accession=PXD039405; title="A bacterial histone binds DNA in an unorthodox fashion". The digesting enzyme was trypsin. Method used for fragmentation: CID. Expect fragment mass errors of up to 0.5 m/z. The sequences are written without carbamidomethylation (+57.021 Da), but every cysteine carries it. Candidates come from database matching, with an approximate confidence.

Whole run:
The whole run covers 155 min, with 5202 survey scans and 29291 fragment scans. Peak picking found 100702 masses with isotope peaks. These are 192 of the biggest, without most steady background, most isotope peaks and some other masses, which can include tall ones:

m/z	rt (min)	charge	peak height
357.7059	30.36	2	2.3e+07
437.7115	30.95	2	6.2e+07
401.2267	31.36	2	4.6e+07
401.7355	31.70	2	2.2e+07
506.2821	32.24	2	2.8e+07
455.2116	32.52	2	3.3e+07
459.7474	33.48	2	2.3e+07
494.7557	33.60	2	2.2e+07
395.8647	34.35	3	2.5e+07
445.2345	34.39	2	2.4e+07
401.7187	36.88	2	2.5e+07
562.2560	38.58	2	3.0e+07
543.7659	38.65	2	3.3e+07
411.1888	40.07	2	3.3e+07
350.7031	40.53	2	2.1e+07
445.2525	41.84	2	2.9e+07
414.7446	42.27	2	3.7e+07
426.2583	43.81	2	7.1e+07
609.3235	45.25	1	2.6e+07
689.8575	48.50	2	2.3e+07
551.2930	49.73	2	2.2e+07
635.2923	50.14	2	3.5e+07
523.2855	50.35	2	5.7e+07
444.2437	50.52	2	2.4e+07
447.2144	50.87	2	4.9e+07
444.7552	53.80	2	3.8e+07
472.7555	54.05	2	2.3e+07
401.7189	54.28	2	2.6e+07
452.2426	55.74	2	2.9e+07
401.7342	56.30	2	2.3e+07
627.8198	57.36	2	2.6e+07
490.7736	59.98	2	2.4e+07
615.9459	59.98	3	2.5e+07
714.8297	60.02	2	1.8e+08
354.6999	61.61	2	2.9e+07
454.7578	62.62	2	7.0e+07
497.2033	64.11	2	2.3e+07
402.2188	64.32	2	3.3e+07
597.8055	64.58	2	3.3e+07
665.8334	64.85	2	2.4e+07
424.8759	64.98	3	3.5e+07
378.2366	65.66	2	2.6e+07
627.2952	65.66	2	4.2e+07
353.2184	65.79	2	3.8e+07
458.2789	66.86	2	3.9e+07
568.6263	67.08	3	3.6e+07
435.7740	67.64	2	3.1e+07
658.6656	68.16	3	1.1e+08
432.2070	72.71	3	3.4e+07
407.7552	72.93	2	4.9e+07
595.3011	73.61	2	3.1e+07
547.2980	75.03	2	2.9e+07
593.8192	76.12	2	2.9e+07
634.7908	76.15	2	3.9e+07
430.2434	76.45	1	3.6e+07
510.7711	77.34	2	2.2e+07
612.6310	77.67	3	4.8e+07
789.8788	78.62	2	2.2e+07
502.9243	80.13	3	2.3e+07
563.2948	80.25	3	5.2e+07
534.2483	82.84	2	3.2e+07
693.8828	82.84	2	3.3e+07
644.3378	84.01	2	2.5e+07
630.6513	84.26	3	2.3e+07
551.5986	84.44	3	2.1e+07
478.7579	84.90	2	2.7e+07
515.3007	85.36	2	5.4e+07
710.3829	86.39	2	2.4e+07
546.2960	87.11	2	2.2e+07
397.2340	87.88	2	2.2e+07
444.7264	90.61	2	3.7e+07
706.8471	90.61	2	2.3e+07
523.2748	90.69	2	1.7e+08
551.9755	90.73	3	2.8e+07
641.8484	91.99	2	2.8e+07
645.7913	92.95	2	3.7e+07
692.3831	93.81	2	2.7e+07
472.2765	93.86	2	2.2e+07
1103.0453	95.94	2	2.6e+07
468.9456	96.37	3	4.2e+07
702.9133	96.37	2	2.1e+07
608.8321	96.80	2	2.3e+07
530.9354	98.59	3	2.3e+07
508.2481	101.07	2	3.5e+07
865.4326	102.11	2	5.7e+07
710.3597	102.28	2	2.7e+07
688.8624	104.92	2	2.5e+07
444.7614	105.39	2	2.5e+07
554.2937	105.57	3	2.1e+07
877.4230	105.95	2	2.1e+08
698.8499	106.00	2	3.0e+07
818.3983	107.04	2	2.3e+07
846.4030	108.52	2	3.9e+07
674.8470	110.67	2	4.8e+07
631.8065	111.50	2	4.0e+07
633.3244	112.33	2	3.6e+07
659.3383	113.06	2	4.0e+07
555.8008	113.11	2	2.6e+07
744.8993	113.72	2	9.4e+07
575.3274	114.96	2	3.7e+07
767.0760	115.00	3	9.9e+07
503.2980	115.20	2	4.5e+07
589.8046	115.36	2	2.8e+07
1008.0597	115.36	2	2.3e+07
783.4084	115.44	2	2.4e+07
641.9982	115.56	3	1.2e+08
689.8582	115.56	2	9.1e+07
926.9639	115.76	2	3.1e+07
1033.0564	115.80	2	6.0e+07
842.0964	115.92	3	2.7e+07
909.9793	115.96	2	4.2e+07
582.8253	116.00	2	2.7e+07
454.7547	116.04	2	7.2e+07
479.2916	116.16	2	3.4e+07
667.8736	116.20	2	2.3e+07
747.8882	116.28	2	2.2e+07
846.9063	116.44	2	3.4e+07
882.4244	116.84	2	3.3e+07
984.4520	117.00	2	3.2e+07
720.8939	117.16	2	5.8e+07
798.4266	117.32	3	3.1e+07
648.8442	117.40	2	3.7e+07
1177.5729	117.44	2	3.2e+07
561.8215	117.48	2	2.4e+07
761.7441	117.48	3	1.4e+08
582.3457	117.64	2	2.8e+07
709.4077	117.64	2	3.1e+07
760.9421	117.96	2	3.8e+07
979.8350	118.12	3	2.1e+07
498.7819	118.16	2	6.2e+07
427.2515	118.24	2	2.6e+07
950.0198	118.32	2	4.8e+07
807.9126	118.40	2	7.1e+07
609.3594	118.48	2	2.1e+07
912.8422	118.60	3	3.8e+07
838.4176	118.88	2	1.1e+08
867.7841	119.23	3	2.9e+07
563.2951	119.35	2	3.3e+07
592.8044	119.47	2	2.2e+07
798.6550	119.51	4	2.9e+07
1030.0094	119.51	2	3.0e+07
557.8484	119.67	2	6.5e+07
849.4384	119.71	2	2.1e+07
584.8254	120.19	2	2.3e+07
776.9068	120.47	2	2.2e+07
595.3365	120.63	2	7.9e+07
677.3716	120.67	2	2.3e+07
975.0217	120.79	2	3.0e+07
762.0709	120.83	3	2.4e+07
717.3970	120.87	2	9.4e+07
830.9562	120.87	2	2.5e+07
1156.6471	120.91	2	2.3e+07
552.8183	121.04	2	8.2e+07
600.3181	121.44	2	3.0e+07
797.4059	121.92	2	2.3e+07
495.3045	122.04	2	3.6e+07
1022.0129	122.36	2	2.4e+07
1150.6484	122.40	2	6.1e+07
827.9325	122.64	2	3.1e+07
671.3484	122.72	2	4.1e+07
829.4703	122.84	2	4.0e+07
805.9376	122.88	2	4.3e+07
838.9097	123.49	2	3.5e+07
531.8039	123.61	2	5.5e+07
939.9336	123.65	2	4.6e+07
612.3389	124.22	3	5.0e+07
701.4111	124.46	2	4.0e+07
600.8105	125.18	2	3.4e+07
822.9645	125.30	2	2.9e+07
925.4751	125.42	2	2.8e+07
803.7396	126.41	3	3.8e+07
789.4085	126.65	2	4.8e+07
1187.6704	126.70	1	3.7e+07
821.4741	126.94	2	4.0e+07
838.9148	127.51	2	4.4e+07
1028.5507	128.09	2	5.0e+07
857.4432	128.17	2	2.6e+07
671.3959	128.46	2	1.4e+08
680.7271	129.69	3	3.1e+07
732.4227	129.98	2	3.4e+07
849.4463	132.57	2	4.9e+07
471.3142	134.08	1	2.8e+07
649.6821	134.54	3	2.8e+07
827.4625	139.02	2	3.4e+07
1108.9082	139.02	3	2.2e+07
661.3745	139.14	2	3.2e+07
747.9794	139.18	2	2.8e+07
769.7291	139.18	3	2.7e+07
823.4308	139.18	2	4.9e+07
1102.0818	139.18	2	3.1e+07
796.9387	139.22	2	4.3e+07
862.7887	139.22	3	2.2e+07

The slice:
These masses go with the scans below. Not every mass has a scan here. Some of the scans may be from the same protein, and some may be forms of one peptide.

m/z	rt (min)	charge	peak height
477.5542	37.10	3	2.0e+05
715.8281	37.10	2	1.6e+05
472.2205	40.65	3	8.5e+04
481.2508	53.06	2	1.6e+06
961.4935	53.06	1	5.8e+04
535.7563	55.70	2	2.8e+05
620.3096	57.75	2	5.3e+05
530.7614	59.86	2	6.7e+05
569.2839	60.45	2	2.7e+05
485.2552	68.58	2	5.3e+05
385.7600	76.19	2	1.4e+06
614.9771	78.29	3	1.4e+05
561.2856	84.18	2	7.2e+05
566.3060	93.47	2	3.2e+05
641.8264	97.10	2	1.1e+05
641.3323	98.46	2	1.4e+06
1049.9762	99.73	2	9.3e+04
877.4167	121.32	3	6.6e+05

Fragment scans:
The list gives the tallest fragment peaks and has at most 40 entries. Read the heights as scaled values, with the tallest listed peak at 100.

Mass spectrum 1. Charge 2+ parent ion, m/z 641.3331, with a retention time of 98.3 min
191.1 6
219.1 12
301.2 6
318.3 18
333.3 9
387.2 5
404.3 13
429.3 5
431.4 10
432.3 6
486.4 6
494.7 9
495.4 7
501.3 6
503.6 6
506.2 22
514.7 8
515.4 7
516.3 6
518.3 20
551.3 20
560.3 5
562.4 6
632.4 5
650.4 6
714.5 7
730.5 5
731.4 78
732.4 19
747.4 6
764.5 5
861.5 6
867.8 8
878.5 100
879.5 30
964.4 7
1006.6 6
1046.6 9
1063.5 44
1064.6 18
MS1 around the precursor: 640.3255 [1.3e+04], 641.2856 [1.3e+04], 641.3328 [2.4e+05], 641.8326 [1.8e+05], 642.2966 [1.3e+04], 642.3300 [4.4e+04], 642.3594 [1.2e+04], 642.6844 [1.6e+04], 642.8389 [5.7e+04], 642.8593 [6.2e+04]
Peak identities:
318.3  y3
431.4  y4
518.3  y5
731.4  y7
878.5  y8
1006.6  y9
1063.5  y10
219.1  b2
404.3  b4
551.3  b5
650.4  b6
764.5  b7
964.4  b9
301.2  y3-17
501.3  y5-17
714.5  y7-17
861.5  y8-17
1046.6  y10-17
387.2  b4-17
747.4  b7-17
191.1  a2
732.4  y7 isotope
879.5  y8 isotope
1064.6  y10 isotope
Interpretation: AFGQFVNSLNGK
Estimated probability: 0.99
Source protein: Leucine dehydrogenase (Bd2028, Q6MLI1)

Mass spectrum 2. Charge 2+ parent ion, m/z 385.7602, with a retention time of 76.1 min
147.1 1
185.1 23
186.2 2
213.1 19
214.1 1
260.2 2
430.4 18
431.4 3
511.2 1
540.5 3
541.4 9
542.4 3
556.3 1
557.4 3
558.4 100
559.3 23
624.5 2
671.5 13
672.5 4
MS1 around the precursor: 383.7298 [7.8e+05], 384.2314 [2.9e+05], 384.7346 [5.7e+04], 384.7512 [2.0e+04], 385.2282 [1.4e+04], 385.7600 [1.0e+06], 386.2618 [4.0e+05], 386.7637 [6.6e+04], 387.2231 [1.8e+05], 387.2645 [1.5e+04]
Peak identities:
147.1  y1
260.2  y2
430.4  y4
558.4  y5
671.5  y6
213.1  b2
624.5  b6
540.5  y5-18
541.4  y5-17
185.1  a2
431.4  y4 isotope
542.4  y5-17 isotope
559.3  y5 isotope
672.5  y6 isotope
Interpretation: VLQGLLK
Estimated probability: 0.99
Source protein: Malonyl CoA-acyl carrier protein transacylase (fabD, Q6MLJ6)

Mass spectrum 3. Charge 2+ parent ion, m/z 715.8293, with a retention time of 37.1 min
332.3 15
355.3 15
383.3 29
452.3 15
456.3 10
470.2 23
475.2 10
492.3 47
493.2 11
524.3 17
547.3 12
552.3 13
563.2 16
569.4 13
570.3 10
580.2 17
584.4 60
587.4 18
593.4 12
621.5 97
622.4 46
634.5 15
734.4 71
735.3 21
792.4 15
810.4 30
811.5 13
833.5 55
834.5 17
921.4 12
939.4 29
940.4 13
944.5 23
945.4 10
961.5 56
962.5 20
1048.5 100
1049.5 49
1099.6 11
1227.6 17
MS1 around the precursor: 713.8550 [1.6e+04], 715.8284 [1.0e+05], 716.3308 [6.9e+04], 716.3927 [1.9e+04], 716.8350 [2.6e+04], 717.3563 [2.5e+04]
Peak identities:
332.3  y4
492.3  y5
621.5  y6
734.4  y7
833.5  y8
961.5  y9
1048.5  y10
593.4  y11^2+
383.3  b4
470.2  b5
810.4  b8
939.4  b9
1099.6  b10
1227.6  b12
475.2  y5-17
944.5  y9-17
584.4  y11-18^2+
452.3  b5-18
580.2  b6-18
792.4  b8-18
921.4  b9-18
355.3  a4
493.2  y5 isotope
622.4  y6 isotope
735.3  y7 isotope
811.5  b8 isotope
834.5  y8 isotope
940.4  b9 isotope
945.4  y9-17 isotope
962.5  y9 isotope
1049.5  y10 isotope
Interpretation: GMGHSQVIECGAGK
Estimated probability: 0.99
Source protein: Malonyl CoA-acyl carrier protein transacylase (fabD, Q6MLJ6)

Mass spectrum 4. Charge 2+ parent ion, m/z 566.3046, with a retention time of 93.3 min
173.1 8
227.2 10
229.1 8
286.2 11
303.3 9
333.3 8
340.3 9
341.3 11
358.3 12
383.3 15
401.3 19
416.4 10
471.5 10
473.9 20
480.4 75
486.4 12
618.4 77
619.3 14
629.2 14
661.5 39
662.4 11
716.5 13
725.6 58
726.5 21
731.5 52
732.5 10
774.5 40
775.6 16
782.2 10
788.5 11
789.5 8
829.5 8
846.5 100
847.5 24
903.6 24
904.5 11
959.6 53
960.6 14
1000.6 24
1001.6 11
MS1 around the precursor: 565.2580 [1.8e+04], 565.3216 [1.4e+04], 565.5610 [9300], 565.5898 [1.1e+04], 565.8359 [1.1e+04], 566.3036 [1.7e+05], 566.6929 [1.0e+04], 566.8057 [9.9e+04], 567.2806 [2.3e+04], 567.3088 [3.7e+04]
Peak identities:
303.3  y2
416.4  y3
618.4  y5
731.5  y6
846.5  y7
959.6  y8
480.4  y8^2+
173.1  b2
286.2  b3
401.3  b4
629.2  b6
716.5  b7
829.5  b8
383.3  b4-18
486.4  a5 or y4-17
619.3  y5 isotope
732.5  y6 isotope
847.5  y7 isotope
960.6  y8 isotope
Interpretation: TAIDLDSLQR
Estimated probability: 0.99
Source protein: Putative adenylate cyclase (cyaA10, Q6MJU7)

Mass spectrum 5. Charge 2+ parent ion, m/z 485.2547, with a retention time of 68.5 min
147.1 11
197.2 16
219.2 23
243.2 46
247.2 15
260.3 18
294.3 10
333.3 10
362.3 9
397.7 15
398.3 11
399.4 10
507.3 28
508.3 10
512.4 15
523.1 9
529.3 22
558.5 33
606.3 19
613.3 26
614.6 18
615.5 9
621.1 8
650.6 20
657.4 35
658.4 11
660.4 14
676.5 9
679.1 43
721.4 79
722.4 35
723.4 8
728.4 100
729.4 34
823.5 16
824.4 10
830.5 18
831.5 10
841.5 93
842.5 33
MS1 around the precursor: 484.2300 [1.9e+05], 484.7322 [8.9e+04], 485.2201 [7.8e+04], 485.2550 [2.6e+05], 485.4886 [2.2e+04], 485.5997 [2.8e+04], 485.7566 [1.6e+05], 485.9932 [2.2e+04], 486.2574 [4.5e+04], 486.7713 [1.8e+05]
Peak identities:
147.1  y1
294.3  y2
613.3  y5
728.4  y6
841.5  y7
529.3  b5
676.5  b6
823.5  b7
729.4  y6 isotope
842.5  y7 isotope
Interpretation: KIDGDFFK
Estimated probability: 0.99
Source protein: Malonyl CoA-acyl carrier protein transacylase (fabD, Q6MLJ6)

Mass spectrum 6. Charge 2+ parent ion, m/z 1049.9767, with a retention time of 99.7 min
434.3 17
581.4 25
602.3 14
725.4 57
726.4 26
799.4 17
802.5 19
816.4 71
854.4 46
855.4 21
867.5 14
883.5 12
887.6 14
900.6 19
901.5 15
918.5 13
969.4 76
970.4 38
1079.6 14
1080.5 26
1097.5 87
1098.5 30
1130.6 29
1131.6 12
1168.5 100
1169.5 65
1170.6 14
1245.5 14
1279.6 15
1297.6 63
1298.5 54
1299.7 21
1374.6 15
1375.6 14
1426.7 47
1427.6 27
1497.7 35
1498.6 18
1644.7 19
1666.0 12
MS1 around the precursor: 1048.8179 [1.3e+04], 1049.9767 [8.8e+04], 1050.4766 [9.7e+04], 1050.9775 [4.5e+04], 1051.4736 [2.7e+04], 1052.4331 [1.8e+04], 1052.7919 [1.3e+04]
Peak identities:
434.3  y4
581.4  y5
725.4  y7
854.4  y8
969.4  y9
1097.5  y10
1168.5  y11
1297.6  y12
1426.7  y13
1497.7  y14
1644.7  y15
887.6  y16^2+
602.3  b5
802.5  b7
1130.6  b10
1245.5  b11
1374.6  b12
1080.5  y10-17
1279.6  y12-18
726.4  y7 isotope
855.4  y8 isotope
970.4  y9 isotope
1098.5  y10 isotope
1131.6  b10 isotope
1169.5  y11 isotope
1298.5  y12 isotope
1375.6  b12 isotope
1427.6  y13 isotope
1498.6  y14 isotope
Interpretation: VLLEM[+15.9949]AEEAQDEGSFSEAK
Estimated probability: 0.99
Source protein: Peptide chain release factor 2 (prfB, Q6MMY2)

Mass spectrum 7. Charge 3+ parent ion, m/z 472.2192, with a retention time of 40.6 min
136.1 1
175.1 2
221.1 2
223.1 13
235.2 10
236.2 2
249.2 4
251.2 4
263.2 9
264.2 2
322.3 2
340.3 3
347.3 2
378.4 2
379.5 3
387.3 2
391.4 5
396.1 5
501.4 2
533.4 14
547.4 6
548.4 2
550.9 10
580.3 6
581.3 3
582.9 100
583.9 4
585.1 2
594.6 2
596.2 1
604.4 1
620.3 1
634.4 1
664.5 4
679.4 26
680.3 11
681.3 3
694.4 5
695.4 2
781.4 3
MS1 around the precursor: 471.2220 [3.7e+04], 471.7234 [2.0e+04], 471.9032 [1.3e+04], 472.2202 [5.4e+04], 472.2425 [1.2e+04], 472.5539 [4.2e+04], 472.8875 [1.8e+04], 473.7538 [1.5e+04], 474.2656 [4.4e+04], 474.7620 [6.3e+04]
Peak identities:
781.4  y6
391.4  y6^2+
533.4  y8^2+
582.9  y9^2+
664.5  y10^2+
251.2  b2
223.1  a2
Interpretation: SYVM[+15.9949]HPYQM[+15.9949]VK
Estimated probability: 0.90
Source protein: Peptide chain release factor 2 (prfB, Q6MMY2)

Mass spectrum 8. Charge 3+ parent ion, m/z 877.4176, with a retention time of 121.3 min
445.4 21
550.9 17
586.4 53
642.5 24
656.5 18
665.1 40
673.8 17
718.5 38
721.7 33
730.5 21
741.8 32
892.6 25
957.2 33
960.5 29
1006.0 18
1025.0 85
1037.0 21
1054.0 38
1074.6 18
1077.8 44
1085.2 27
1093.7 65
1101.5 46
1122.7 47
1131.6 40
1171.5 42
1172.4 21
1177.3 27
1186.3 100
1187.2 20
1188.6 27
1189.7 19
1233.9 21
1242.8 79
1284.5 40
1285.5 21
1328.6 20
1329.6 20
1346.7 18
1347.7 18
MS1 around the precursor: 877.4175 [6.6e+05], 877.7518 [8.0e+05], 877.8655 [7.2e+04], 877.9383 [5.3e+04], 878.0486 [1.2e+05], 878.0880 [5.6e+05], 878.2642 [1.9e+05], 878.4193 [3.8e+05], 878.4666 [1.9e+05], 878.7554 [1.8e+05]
Peak identities:
445.4  y4
718.5  y6
960.5  y8
1074.6  y9
1131.6  y10
1188.6  y11
1346.7  y13
673.8  y13^2+
730.5  y14^2+
550.9  b9^2+
1171.5  b10
586.4  b10^2+
1284.5  b11
721.7  b13^2+
892.6  b17^2+
957.2  b18^2+
1037.0  b19^2+
1093.7  b20^2+
1186.3  b22^2+
1242.8  b23^2+
1177.3  b22-18^2+
1172.4  b10 isotope
1189.7  y11 isotope
1285.5  b11 isotope
1347.7  y13 isotope
Interpretation: NCDHDPVDFAIGTGGNLECLGKLK
Estimated probability: 0.99
Source protein: a variant or close relative of Ppx protein (ppx, Q6MP50)

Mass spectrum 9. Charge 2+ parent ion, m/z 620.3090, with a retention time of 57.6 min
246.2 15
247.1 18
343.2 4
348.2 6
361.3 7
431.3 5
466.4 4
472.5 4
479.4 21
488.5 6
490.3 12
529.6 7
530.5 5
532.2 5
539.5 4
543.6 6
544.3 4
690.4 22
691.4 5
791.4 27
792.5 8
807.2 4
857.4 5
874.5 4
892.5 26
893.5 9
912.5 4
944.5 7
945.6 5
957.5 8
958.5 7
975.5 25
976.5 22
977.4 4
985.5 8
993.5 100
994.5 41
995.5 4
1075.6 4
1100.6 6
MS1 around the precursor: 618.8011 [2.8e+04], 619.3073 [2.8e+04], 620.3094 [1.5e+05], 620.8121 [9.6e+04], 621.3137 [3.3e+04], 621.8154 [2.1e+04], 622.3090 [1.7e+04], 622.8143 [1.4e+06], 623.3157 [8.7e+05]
Peak identities:
246.2  y2
361.3  y3
490.3  y4
690.4  y6
791.4  y7
892.5  y8
993.5  y9
247.1  b2
348.2  b3
343.2  y3-18
874.5  y8-18
975.5  y9-18
431.3  b4-18
532.2  b5-18
1075.6  b10-18
691.4  y6 isotope
792.5  y7 isotope
893.5  y8 isotope
Interpretation: VM[+15.9949]TTTSIEDVK
Estimated probability: 0.99
Source protein: Malonyl CoA-acyl carrier protein transacylase (fabD, Q6MLJ6)

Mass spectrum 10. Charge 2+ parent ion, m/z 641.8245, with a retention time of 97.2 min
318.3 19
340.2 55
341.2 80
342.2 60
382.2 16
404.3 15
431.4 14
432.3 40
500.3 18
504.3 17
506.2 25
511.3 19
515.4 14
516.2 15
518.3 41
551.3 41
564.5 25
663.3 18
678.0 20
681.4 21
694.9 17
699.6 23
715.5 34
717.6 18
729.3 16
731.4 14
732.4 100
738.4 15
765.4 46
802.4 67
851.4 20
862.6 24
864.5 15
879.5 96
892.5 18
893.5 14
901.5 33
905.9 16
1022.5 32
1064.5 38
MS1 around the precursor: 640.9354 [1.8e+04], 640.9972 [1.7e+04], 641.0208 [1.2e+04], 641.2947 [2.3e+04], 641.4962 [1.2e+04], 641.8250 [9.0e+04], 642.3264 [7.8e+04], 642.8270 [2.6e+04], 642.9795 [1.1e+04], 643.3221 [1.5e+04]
Relative to scan 1, this peptide measures about 0.98 Da heavier. The peaks in common include that scan's b4, b5, y3, y4 and y5.
Peak identities:
318.3  y3
431.4  y4
518.3  y5
732.4  y7
879.5  y8
504.3  y9^2+
1064.5  y10
404.3  b4
551.3  b5
765.4  b7
500.3  y5-18
Interpretation: AFGQFVN[+0.9840]SLNGK
Estimated probability: 0.95
Source protein: Leucine dehydrogenase (Bd2028, Q6MLI1)

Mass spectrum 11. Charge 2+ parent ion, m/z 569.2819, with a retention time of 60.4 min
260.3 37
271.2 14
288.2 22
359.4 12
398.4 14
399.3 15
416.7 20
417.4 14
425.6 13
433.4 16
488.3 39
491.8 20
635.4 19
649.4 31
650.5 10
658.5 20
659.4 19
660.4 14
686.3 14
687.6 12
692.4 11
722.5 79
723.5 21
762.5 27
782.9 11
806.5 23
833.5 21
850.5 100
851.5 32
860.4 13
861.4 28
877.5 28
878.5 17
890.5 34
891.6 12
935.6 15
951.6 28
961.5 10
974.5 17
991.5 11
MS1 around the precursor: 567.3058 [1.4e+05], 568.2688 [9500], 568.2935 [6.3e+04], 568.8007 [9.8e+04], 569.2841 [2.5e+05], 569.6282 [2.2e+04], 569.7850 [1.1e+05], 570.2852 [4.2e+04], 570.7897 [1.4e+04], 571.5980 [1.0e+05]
Peak identities:
260.3  y2
359.4  y3
488.3  y4
635.4  y5
722.5  y6
850.5  y7
951.6  y8
288.2  b2
991.5  b8
833.5  y7-17
398.4  b3-18
399.3  b3-17
860.4  b7-18
861.4  b7-17
974.5  b8-17
723.5  y6 isotope
851.5  y7 isotope
Interpretation: WTQSM[+15.9949]EVLK
Estimated probability: 0.99
Source protein: Malonyl CoA-acyl carrier protein transacylase (fabD, Q6MLJ6)

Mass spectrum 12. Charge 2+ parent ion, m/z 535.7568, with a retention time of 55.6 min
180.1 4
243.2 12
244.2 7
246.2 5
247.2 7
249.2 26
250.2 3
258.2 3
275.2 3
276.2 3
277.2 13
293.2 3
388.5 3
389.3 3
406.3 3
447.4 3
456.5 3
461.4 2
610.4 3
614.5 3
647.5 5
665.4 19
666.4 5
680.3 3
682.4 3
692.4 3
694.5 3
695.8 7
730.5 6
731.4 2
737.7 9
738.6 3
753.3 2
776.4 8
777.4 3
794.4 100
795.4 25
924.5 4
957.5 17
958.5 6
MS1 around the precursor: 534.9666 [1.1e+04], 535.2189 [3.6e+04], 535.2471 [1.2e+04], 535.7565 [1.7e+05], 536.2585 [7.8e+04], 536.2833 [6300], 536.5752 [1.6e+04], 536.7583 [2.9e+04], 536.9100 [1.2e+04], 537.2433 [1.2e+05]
Peak identities:
276.2  y2
389.3  y3
665.4  y5
794.4  y6
957.5  y7
277.2  b2
406.3  b3
682.4  b5
924.5  b7
258.2  y2-18
776.4  y6-18
249.2  a2
666.4  y5 isotope
958.5  y7 isotope
Interpretation: LYEM[+15.9949]EIEK
Estimated probability: 0.99
Source protein: Peptide chain release factor 2 (prfB, Q6MMY2)

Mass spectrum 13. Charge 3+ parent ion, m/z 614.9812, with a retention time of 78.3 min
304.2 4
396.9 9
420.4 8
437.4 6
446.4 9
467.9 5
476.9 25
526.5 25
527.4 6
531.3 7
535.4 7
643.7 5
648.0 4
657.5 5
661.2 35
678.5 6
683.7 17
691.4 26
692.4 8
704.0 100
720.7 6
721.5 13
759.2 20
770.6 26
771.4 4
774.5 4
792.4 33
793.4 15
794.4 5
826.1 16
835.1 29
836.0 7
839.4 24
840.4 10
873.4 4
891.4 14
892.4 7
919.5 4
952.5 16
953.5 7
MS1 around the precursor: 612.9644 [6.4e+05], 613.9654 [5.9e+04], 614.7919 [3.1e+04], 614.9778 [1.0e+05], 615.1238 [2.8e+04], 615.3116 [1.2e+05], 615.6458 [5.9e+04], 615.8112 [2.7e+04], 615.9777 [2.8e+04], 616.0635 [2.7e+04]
Peak identities:
304.2  y2
531.3  y4
691.4  y5
792.4  y6
396.9  y6^2+
891.4  y7
446.4  y7^2+
839.4  b8
420.4  b8^2+
952.5  b9
476.9  b9^2+
526.5  b10^2+
770.6  b14^2+
835.1  b15^2+
774.5  y6-18
873.4  y7-18
467.9  b9-18^2+
648.0  b12-18^2+
826.1  b15-18^2+
692.4  y5 isotope
793.4  y6 isotope
840.4  b8 isotope
892.4  y7 isotope
953.5  b9 isotope
Interpretation: M[+15.9949]THIPSGVIVTCQVER
Estimated probability: 0.90
Source protein: Peptide chain release factor 2 (prfB, Q6MMY2)

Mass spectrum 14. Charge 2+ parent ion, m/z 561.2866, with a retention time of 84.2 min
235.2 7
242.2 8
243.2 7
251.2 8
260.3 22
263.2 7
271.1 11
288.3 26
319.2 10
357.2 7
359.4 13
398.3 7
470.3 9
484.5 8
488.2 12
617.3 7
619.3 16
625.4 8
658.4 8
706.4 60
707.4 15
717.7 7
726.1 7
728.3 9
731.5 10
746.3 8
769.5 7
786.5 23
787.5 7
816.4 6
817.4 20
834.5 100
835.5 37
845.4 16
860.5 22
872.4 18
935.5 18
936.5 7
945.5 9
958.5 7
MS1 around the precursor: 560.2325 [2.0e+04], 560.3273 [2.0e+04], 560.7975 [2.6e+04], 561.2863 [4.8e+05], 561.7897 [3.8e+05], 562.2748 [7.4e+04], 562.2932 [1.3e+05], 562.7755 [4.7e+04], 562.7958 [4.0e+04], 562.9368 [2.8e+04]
Against scan 11, this peptide measures about 15.99 Da lighter. Recurring here: that scan's b2, y2, y3 and y4. Moved by the same mass: that scan's y5 to 619.3, y6 to 706.4, y7 to 834.5, y8 to 935.5.
Peak identities:
260.3  y2
359.4  y3
488.2  y4
619.3  y5
706.4  y6
834.5  y7
935.5  y8
288.3  b2
242.2  y2-18
470.3  y4-18
816.4  y7-18
817.4  y7-17
271.1  b2-17
398.3  b3-18
617.3  b5-17
746.3  b6-17
845.4  b7-17
958.5  b8-17
707.4  y6 isotope
835.5  y7 isotope
936.5  y8 isotope
Interpretation: WTQSMEVLK
Estimated probability: 0.99
Source protein: Malonyl CoA-acyl carrier protein transacylase (fabD, Q6MLJ6)

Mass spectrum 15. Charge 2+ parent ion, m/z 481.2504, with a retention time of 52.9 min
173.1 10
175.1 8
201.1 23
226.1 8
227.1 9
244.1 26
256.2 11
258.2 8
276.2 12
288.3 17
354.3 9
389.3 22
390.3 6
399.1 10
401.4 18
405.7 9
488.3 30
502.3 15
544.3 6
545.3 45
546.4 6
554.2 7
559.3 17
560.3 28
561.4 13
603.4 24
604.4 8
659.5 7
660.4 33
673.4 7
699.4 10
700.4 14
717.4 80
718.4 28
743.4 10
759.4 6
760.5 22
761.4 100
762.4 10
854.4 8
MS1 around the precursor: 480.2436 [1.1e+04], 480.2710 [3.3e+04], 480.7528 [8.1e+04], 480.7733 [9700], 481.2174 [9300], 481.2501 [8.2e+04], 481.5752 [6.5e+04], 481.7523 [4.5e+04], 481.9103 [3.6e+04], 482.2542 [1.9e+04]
Peak identities:
175.1  y1
288.3  y2
401.4  y3
488.3  y4
545.3  y5
660.4  y6
761.4  y7
201.1  b2
743.4  y7-18
399.1  b4-18
173.1  a2
759.4  a8
546.4  y5 isotope
762.4  y7 isotope
Interpretation: AETDGSILR
Estimated probability: 0.99
Source protein: Malonyl CoA-acyl carrier protein transacylase (fabD, Q6MLJ6)

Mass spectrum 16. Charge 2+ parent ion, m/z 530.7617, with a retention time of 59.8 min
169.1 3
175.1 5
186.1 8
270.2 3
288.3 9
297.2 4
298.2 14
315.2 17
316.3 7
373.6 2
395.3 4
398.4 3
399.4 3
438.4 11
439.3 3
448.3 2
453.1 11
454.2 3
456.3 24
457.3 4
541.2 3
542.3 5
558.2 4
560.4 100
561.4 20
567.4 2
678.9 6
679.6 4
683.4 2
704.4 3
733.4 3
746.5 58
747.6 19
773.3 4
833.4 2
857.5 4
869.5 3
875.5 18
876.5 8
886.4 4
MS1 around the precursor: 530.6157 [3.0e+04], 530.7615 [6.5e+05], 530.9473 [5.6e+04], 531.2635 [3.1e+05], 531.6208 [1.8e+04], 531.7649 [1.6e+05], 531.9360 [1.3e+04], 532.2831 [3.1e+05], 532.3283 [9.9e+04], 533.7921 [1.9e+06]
Peak identities:
175.1  y1
288.3  y2
560.4  y5
746.5  y6
875.5  y7
438.4  y7^2+
186.1  b2
315.2  b3
558.2  b5
773.3  b7
886.4  b8
270.2  y2-18
398.4  y3-18
542.3  y5-18
857.5  y7-18
169.1  b2-17
297.2  b3-18
298.2  b3-17
541.2  b5-17
869.5  b8-17
561.4  y5 isotope
747.6  y6 isotope
876.5  y7 isotope
Interpretation: ANEWGSQIR
Estimated probability: 0.99
Source protein: Peptide chain release factor 2 (prfB, Q6MMY2)

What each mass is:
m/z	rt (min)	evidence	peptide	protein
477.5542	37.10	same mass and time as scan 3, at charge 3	GMGHSQVIECGAGK	fabD
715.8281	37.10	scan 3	GMGHSQVIECGAGK	fabD
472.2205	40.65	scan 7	SYVM[+15.9949]HPYQM[+15.9949]VK	prfB
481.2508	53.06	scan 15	AETDGSILR	fabD
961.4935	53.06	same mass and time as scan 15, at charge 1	AETDGSILR	fabD
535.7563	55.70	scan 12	LYEM[+15.9949]EIEK	prfB
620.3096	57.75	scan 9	VM[+15.9949]TTTSIEDVK	fabD
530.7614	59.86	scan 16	ANEWGSQIR	prfB
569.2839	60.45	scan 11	WTQSM[+15.9949]EVLK	fabD
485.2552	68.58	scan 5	KIDGDFFK	fabD
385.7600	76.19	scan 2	VLQGLLK	fabD
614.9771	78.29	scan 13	M[+15.9949]THIPSGVIVTCQVER	prfB
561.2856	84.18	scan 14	WTQSMEVLK	fabD
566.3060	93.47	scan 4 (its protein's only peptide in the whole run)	TAIDLDSLQR	cyaA10 (rests on one peptide)
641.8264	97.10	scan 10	AFGQFVN[+0.9840]SLNGK	Leucine dehydrogenase (Q6MLI1)
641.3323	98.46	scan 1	AFGQFVNSLNGK	Leucine dehydrogenase (Q6MLI1)
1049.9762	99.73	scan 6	VLLEM[+15.9949]AEEAQDEGSFSEAK	prfB
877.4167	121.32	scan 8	NCDHDPVDFAIGTGGNLECLGKLK	a variant or close relative of ppx

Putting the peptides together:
- Scans 2, 3, 5, 9, 11, 14 and 15: 6 peptides of Malonyl CoA-acyl carrier protein transacylase (fabD, Q6MLJ6). These scans cover residues 244-252 and 265-313 of its 324 residues.
- Scans 6, 7, 12, 13 and 16: 5 peptides of Peptide chain release factor 2 (prfB, Q6MMY2). These scans cover residues 30-48, 211-226, 243-250 and 264-283 of its 321 residues.